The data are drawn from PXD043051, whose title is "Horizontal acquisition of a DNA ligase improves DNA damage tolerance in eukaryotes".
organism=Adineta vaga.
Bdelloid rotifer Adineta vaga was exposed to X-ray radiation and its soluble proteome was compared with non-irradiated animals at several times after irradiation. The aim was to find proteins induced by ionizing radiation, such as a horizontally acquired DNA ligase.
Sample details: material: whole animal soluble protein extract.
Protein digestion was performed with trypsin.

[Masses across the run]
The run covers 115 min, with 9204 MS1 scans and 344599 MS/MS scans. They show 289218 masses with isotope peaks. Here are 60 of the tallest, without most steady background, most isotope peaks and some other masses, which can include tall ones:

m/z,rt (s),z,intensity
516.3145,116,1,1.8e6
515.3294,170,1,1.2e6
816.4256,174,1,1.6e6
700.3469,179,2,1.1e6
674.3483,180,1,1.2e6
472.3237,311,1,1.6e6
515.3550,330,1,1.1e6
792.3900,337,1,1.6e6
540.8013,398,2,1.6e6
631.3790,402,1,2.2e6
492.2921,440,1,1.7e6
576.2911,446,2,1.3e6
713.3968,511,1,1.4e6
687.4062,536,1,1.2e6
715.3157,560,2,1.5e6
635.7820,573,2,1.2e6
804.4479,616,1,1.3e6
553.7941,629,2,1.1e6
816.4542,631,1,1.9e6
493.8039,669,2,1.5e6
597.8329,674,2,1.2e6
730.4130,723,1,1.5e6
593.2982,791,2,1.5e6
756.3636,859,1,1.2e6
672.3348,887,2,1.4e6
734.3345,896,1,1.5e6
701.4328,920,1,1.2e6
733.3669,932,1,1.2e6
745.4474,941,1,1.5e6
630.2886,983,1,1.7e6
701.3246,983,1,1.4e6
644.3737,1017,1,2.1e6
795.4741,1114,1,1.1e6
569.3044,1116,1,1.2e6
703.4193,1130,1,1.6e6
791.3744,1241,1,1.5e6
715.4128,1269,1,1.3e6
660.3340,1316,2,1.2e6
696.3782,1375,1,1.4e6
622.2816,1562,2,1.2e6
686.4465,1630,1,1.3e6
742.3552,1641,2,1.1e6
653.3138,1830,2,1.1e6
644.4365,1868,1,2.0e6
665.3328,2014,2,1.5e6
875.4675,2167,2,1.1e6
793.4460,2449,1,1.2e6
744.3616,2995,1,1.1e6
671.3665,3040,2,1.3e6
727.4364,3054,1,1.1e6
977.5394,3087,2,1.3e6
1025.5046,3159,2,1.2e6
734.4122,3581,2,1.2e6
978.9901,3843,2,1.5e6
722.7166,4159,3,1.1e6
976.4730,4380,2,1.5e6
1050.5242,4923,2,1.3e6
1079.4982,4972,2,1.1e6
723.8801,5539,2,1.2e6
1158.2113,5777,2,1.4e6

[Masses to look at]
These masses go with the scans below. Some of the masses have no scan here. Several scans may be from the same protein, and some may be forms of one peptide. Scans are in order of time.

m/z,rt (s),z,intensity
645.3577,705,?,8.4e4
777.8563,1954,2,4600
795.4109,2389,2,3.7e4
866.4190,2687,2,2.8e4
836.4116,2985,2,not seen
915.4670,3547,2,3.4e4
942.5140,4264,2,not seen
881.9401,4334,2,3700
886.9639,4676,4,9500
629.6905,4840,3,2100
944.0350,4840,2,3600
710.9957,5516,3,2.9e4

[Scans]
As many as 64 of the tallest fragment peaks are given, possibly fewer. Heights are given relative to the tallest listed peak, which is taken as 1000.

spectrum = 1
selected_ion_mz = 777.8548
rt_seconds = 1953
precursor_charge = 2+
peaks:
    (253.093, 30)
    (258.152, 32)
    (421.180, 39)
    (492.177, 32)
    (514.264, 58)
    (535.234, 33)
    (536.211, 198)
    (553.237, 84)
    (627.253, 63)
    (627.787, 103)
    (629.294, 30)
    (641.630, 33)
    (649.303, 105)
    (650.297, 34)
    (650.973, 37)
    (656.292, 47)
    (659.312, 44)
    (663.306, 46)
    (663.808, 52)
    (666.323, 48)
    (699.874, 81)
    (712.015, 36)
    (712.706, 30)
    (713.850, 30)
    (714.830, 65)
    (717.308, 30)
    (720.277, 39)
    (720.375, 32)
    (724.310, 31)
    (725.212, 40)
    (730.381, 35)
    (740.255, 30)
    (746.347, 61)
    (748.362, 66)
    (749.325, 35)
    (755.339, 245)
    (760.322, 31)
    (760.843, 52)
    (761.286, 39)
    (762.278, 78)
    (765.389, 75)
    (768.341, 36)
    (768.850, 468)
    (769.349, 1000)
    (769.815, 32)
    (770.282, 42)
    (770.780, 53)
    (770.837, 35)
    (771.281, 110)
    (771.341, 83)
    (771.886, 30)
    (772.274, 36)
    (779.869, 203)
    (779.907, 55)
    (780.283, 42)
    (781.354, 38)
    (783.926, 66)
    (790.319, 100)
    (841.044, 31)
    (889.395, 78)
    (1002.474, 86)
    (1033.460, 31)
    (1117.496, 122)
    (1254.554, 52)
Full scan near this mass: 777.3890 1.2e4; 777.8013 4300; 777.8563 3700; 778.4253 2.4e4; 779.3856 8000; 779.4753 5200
Putative peptide: unknown

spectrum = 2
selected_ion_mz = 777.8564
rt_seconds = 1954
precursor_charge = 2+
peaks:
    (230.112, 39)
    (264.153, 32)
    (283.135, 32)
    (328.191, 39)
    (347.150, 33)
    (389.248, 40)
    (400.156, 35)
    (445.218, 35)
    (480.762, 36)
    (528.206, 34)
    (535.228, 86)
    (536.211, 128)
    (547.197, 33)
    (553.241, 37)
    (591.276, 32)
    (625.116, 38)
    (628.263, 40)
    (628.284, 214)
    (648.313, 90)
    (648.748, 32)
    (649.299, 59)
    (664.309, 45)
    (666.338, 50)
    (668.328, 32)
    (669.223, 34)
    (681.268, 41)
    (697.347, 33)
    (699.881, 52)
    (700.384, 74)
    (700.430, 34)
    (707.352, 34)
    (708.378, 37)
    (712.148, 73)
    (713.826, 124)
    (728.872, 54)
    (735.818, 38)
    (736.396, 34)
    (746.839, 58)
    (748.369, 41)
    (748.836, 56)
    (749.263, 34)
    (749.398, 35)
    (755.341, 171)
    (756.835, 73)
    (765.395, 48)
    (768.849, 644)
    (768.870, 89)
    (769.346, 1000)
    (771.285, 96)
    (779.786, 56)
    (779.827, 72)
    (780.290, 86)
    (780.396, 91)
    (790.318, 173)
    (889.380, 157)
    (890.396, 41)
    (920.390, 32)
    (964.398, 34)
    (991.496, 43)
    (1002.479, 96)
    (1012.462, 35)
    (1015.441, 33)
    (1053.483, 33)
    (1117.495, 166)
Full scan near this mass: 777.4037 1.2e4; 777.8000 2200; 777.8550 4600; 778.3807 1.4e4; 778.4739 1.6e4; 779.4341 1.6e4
Putative peptide: none found

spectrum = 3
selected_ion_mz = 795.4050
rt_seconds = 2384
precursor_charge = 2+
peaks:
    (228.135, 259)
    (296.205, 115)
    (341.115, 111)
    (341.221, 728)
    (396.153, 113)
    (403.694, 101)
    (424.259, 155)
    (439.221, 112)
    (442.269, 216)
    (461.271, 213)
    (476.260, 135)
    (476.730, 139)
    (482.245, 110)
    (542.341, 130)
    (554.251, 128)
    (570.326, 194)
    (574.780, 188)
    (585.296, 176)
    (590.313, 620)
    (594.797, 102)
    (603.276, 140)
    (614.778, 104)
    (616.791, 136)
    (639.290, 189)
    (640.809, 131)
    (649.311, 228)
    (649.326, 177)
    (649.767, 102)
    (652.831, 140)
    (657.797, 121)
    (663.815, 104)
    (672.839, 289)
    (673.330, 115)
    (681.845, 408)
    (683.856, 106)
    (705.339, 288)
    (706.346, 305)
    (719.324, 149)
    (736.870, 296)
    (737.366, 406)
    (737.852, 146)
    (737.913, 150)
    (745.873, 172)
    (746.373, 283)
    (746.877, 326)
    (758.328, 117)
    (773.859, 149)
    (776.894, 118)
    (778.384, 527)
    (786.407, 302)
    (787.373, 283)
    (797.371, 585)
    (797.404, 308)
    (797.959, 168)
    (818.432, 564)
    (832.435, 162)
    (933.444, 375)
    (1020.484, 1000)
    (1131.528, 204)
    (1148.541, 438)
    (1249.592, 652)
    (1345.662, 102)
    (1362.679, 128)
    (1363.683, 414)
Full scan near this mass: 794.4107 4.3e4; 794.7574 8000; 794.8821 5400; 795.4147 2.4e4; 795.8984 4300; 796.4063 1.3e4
Putative peptide: LNLSENTLDELNSK, 80%
Ion assignments:
m/z 228.135: b2
m/z 341.221: b3
m/z 461.271: y4
m/z 590.313: y5
m/z 616.791: y11-NH3++
m/z 672.839: y12-H2O++
m/z 673.330: y12-NH3++
m/z 681.845: y12++
m/z 705.339: y6
m/z 786.407: prec-H2O++
m/z 818.432: y7
m/z 1249.592: y11
m/z 1345.662: y12-NH3
m/z 1362.679: y12

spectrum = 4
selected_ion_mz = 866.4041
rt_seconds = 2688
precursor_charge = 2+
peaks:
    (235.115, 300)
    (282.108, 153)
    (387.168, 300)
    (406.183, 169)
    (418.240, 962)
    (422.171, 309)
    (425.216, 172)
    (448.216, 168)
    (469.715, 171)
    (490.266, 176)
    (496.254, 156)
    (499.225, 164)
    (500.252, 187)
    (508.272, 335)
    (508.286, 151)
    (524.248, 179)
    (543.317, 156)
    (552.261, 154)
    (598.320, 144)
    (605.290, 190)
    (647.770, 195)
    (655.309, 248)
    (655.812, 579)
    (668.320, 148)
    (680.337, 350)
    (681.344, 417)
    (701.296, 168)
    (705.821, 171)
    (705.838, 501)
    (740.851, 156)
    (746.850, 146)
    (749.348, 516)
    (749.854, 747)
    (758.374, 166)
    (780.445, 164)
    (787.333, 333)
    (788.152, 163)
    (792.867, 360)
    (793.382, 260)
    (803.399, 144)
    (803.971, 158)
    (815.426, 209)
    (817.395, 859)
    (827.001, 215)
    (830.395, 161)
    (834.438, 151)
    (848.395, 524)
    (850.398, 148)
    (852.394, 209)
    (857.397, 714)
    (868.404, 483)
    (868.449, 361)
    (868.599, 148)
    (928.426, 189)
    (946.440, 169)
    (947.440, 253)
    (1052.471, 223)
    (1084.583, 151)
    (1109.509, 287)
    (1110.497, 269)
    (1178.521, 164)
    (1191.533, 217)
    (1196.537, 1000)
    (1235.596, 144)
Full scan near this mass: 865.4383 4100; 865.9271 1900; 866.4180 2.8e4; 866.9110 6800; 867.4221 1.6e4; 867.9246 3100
Putative peptide: FSSTLSYEHFDSGVR, 99%
Ion assignments:
m/z 418.240: y4
m/z 605.290: b6-H2O
m/z 655.309: y11++
m/z 680.337: y6
m/z 701.296: b12++
m/z 705.838: y12++
m/z 740.851: y13-NH3++
m/z 749.348: y13++
m/z 749.854: y13++ M+1
m/z 792.867: y14++
m/z 817.395: y7
m/z 857.397: prec-H2O++
m/z 928.426: y8-H2O
m/z 946.440: y8
m/z 1052.471: b9
m/z 1109.509: y9
m/z 1178.521: y10-H2O
m/z 1196.537: y10

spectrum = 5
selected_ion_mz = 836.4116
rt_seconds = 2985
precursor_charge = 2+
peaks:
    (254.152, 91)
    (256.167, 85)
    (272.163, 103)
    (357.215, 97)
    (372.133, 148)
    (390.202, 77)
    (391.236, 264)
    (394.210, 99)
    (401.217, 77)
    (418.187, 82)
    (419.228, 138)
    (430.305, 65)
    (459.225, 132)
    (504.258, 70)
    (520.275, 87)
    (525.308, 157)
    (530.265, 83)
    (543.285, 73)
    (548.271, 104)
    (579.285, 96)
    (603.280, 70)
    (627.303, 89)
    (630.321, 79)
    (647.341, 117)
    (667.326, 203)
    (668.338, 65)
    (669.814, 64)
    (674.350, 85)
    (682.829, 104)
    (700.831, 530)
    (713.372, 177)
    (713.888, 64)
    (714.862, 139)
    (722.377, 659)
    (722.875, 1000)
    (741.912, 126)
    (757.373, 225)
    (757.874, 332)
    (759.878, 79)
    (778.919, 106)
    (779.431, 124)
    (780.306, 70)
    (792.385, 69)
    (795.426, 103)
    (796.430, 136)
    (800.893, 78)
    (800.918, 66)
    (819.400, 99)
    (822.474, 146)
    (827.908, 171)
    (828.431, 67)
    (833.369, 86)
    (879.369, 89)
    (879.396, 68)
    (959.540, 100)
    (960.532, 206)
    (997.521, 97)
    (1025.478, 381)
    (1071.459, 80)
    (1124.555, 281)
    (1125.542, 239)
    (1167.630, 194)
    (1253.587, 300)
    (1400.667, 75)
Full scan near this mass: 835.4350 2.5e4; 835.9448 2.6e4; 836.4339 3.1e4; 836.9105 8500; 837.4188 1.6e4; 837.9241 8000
Putative peptide: ASLFEVDDKYEEVK, 99%
Ion assignments:
m/z 254.152: b3-H2O
m/z 272.163: b3
m/z 357.215: y3-H2O
m/z 390.202: int LFE
m/z 391.236: a4
m/z 401.217: b4-H2O
m/z 419.228: b4
m/z 504.258: y4
m/z 520.275: a5
m/z 530.265: b5-H2O
m/z 548.271: b5
m/z 627.303: y10++
m/z 647.341: b6
m/z 667.326: y5
m/z 700.831: y11++
m/z 757.373: y12++
m/z 757.874: y12++ M+1
m/z 792.385: y13-NH3++
m/z 795.426: y6
m/z 800.893: y13++
m/z 827.908: prec-NH3++
m/z 1025.478: y8
m/z 1124.555: y9
m/z 1253.587: y10
m/z 1400.667: y11

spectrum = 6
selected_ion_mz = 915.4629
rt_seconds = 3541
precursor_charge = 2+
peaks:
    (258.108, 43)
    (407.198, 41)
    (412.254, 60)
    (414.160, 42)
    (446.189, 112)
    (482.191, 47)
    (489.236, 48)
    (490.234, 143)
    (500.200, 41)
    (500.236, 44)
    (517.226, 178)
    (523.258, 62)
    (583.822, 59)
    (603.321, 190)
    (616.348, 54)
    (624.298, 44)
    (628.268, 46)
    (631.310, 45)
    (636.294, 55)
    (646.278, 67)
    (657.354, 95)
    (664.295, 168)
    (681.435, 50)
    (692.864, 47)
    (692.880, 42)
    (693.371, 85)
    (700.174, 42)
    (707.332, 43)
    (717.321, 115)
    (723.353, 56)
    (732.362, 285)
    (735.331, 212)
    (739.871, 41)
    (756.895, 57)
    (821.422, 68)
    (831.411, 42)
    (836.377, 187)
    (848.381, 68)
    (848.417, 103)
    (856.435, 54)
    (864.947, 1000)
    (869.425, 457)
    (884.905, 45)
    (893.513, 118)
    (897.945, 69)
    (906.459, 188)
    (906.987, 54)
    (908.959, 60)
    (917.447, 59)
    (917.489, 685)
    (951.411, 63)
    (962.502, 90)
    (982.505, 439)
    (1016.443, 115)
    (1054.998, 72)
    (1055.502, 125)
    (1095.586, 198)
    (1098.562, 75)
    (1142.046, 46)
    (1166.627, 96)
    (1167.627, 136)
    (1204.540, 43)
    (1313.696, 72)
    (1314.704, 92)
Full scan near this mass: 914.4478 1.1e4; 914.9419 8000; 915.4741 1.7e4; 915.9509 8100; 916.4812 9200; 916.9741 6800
Putative peptide: GSPEEQLLKNMASVGGGR, 30%
Ion assignments:
m/z 482.191: b5-H2O
m/z 500.200: b5
m/z 603.321: y7
m/z 628.268: b6
m/z 657.354: y13-NH3++
m/z 717.321: y8-NH3
m/z 848.417: y9
m/z 906.459: prec-H2O++
m/z 982.505: b9
m/z 1313.696: y13-NH3
m/z 1314.704: y13-NH3 M+1

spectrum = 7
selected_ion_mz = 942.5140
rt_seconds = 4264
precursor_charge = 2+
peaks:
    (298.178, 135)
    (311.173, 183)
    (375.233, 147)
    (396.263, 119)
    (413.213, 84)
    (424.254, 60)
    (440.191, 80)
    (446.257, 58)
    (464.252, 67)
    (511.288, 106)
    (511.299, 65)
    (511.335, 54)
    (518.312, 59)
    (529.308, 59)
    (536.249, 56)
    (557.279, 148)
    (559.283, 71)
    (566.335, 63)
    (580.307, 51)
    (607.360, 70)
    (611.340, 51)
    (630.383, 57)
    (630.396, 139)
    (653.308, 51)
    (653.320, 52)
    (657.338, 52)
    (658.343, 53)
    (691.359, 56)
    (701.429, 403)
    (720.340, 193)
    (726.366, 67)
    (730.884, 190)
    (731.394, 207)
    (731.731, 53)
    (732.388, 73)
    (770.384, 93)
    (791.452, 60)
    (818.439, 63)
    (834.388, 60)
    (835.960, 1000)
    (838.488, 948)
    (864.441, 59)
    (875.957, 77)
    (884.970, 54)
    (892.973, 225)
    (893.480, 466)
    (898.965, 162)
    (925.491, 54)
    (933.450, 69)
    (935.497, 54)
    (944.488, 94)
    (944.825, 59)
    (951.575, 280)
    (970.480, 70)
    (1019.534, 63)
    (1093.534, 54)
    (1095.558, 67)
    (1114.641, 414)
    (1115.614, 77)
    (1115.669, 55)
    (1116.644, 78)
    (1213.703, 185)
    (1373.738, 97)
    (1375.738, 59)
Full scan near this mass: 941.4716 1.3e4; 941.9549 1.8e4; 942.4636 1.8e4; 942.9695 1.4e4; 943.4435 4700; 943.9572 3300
Putative peptide: VNPISC[+57.0215]VYIHALAATVR, 99%
Ion assignments:
m/z 298.178: int PIS
m/z 311.173: b3
m/z 375.233: y3
m/z 396.263: a4
m/z 424.254: b4
m/z 511.288: b5
m/z 557.279: int PISC[+57.0215]V
m/z 607.360: y11++
m/z 630.396: y6
m/z 653.308: b6-H2O
m/z 701.429: y7
m/z 720.340: int PISC[+57.0215]VY
m/z 730.884: y13++
m/z 770.384: b7
m/z 835.960: y15++
m/z 838.488: y8
m/z 892.973: y16++
m/z 893.480: y16++ M+1
m/z 933.450: b8
m/z 951.575: y9
m/z 1114.641: y10
m/z 1213.703: y11
m/z 1373.738: y12

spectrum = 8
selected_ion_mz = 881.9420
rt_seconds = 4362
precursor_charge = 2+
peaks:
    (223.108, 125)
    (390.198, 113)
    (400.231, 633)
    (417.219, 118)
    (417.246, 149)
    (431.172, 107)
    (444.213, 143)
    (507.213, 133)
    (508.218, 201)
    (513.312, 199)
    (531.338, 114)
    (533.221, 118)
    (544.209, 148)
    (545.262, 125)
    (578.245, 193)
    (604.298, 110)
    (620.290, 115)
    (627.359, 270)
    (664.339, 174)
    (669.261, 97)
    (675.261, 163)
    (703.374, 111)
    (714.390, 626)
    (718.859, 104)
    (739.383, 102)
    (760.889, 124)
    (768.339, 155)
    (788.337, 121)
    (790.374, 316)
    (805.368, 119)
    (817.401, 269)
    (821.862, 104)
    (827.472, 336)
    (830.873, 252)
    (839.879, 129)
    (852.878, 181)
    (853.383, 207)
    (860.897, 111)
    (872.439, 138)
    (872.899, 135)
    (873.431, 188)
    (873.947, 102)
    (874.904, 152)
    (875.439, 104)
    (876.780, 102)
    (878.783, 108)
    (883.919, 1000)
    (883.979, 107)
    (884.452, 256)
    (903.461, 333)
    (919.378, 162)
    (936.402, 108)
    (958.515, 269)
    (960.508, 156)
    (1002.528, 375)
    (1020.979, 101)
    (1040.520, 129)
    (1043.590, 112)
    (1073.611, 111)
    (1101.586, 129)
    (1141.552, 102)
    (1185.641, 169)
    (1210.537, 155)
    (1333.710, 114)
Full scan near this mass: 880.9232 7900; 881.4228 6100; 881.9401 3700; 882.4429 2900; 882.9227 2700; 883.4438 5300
Putative peptide: MGNGAFNLMISNLPQR, 99%
Ion assignments:
m/z 400.231: y3
m/z 431.172: b5
m/z 513.312: y4
m/z 578.245: b6
m/z 627.359: y5
m/z 675.261: b7-NH3
m/z 714.390: y6
m/z 788.337: b8-NH3
m/z 805.368: b8
m/z 827.472: y7
m/z 873.431: prec-NH3++
m/z 919.378: b9-NH3
m/z 936.402: b9
m/z 958.515: y8
m/z 1185.641: y10

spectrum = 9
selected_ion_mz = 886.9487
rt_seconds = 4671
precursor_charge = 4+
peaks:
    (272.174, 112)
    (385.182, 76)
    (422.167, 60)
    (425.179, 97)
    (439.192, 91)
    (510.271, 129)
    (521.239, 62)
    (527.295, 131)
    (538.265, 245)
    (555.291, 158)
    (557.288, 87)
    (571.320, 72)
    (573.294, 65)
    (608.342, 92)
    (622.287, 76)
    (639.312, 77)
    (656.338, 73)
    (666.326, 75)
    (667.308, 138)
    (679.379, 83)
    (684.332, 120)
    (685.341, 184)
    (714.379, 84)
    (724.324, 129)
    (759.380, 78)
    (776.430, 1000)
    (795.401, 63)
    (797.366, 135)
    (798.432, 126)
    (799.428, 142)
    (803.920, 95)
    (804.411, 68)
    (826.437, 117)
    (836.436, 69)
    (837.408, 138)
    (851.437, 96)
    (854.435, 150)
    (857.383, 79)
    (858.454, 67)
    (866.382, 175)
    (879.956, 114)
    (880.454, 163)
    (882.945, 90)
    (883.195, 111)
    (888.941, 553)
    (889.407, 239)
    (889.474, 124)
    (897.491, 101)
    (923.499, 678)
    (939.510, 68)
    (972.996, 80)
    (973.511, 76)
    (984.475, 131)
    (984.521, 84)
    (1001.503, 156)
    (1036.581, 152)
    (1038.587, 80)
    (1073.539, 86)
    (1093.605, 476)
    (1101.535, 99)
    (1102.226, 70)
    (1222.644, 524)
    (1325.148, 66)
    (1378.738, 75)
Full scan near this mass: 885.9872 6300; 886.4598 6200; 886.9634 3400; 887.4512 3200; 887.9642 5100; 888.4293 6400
Putative peptide: RVWDQIVSTGEQMADIHQTIASNLHDNIQPK, 90%
Ion assignments:
m/z 557.288: b4
m/z 685.341: b5
m/z 714.379: y6
m/z 798.432: b6
m/z 851.437: y7
m/z 854.435: y23+++
m/z 858.454: y15++
m/z 880.454: b7-NH3
m/z 897.491: b7
m/z 984.521: b8
m/z 1073.539: y19++

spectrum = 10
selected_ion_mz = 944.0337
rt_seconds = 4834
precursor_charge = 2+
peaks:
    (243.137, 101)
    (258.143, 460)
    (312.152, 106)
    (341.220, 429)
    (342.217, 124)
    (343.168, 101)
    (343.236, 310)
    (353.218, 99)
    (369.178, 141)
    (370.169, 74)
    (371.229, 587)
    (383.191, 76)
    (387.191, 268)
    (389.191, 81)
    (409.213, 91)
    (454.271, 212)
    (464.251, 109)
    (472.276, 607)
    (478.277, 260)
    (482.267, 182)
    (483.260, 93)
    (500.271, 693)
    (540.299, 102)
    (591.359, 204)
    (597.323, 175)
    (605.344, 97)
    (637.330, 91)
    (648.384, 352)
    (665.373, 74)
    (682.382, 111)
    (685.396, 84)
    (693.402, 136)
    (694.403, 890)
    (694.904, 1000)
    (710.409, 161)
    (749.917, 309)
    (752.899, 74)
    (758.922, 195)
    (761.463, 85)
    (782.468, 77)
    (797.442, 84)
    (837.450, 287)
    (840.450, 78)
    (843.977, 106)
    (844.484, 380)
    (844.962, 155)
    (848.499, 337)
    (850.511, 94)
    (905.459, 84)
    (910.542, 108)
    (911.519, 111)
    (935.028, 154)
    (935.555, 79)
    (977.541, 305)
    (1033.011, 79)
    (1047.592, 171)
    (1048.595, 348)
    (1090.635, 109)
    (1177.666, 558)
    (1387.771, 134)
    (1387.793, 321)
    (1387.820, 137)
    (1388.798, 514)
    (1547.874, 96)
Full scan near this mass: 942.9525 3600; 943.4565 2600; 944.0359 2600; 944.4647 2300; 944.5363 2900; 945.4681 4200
Putative peptide: SLGLEPISLESLGIHPPK, 99%
Ion assignments:
m/z 258.143: b3
m/z 341.220: y3
m/z 343.236: a4
m/z 353.218: b4-H2O
m/z 371.229: b4
m/z 387.191: int ESLG
m/z 472.276: a5
m/z 478.277: y4
m/z 482.267: b5-H2O
m/z 500.271: b5
m/z 540.299: int PISLE
m/z 591.359: y5
m/z 597.323: b6
m/z 648.384: y6
m/z 685.396: y13-H2O++
m/z 694.403: y13++
m/z 694.904: y13++ M+1
m/z 710.409: b7
m/z 749.917: y14-H2O++
m/z 758.922: y14++
m/z 761.463: y7
m/z 797.442: b8
m/z 843.977: y16++
m/z 848.499: y8
m/z 935.028: prec-H2O++
m/z 977.541: y9
m/z 1090.635: y10
m/z 1177.666: y11
m/z 1387.793: y13
m/z 1388.798: y13 M+1

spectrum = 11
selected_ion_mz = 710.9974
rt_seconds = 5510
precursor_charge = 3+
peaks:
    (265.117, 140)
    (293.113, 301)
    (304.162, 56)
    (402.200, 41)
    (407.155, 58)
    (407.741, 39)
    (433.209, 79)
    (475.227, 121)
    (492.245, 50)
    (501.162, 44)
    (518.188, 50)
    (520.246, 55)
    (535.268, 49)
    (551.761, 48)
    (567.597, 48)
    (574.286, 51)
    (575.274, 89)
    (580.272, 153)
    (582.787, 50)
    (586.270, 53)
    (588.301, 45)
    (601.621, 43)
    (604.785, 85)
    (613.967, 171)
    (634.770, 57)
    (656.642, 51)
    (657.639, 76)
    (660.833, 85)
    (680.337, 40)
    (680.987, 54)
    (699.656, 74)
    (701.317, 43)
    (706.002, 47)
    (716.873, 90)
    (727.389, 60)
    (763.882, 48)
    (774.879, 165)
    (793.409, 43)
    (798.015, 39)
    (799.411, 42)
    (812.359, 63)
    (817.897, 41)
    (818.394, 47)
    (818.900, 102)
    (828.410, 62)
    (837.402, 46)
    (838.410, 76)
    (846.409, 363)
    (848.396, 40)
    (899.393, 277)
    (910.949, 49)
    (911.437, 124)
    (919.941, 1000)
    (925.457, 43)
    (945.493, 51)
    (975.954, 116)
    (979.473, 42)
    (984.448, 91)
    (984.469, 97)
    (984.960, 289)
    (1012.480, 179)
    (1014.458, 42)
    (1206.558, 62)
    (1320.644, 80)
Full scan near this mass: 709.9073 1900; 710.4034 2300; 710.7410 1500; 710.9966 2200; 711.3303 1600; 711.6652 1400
Putative peptide: YEFGSELLGHLSSMFEER, 90%
Ion assignments:
m/z 265.117: a2
m/z 293.113: b2
m/z 304.162: y2
m/z 433.209: y3
m/z 580.272: y4
m/z 656.642: y17+++
m/z 817.897: y14++
m/z 818.394: y14++ M+1
m/z 837.402: y15-H2O++
m/z 846.409: y15++
m/z 911.437: y16-NH3++
m/z 919.941: y16++
m/z 975.954: y17-NH3++
m/z 984.469: y17++

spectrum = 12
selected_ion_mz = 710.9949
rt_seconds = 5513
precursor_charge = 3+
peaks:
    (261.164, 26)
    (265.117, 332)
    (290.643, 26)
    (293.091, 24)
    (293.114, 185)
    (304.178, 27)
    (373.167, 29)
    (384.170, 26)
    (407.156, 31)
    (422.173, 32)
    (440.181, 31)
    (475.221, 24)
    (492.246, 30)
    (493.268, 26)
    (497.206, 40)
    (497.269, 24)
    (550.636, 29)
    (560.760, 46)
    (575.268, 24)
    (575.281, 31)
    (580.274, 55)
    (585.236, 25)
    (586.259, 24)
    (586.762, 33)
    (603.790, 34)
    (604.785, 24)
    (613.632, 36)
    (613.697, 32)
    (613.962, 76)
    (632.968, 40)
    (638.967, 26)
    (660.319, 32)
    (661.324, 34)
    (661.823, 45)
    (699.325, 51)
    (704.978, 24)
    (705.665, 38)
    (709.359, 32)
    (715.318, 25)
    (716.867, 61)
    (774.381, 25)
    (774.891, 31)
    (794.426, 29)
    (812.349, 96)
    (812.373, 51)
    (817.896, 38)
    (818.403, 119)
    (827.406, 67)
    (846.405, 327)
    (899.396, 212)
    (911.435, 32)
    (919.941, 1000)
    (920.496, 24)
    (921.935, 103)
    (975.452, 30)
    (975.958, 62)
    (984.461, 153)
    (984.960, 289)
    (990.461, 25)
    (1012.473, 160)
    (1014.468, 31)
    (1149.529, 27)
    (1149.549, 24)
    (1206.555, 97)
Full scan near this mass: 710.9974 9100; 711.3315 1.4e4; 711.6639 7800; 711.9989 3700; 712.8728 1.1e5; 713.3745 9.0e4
The same precursor as scan 11 and at about the same time. Shared peaks include that scan's b2, y4, y14++, y15++, y16++ and y17++.
Putative peptide: YEFGSELLGHLSSMFEER, 90%
Ion assignments:
m/z 265.117: a2
m/z 290.643: y4++
m/z 293.114: b2
m/z 422.173: b3-H2O
m/z 440.181: b3
m/z 497.206: b4
m/z 580.274: y4
m/z 613.632: y16+++
m/z 613.962: y16+++ M+1
m/z 774.381: y13++
m/z 817.896: y14++
m/z 846.405: y15++
m/z 911.435: y16-NH3++
m/z 919.941: y16++
m/z 975.452: y17-H2O++
m/z 975.958: y17-NH3++
m/z 984.461: y17++
m/z 984.960: y17++ M+1

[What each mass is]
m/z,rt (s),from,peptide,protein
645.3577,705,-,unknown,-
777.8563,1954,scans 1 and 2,unknown,-
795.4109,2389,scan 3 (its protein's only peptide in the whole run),LNLSENTLDELNSK (uncertain),"F-box domain-containing protein (A0A815I1D7), if the peptide is right (rests on one peptide)"
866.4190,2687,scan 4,FSSTLSYEHFDSGVR,Uncharacterized protein (A0A815D417)
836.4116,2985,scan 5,ASLFEVDDKYEEVK,Uncharacterized protein (A0A813SDY5)
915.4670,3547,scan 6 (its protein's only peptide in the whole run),GSPEEQLLKNMASVGGGR (only a guess),"Midasin (A0A814IW83), if the peptide is right (rests on one peptide)"
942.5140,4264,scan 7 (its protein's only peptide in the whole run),VNPISC[+57.0215]VYIHALAATVR,Adenylosuccinate lyase C-terminal domain-containing protein (A0A813R885) (rests on one peptide)
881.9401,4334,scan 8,MGNGAFNLMISNLPQR,Uncharacterized protein (A0A815D417)
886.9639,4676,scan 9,RVWDQIVSTGEQMADIHQTIASNLHDNIQPK,F-BAR domain-containing protein (A0A814V6Y6)
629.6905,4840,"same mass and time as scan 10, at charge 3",SLGLEPISLESLGIHPPK,Uncharacterized protein (A0A813SDY5)
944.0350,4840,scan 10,SLGLEPISLESLGIHPPK,Uncharacterized protein (A0A813SDY5)
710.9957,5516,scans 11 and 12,YEFGSELLGHLSSMFEER,F-BAR domain-containing protein (A0A814V6Y6)

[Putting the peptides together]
- Scans 4 and 8: 2 peptides of Uncharacterized protein (BJG266_LOCUS31831, A0A815D417, Adineta steineri). These scans cover residues 268-298 of its 384 residues.
- Scans 5 and 10: 2 peptides of Uncharacterized protein (EDS130_LOCUS4699, A0A813SDY5, Adineta ricciae). These scans cover residues 809-822 and 833-850 of its 854 residues.
- Scans 9, 11 and 12: 2 peptides of F-BAR domain-containing protein (XAT740_LOCUS22792, A0A814V6Y6, Adineta ricciae). These scans cover residues 31-48 and 81-111 of its 306 residues.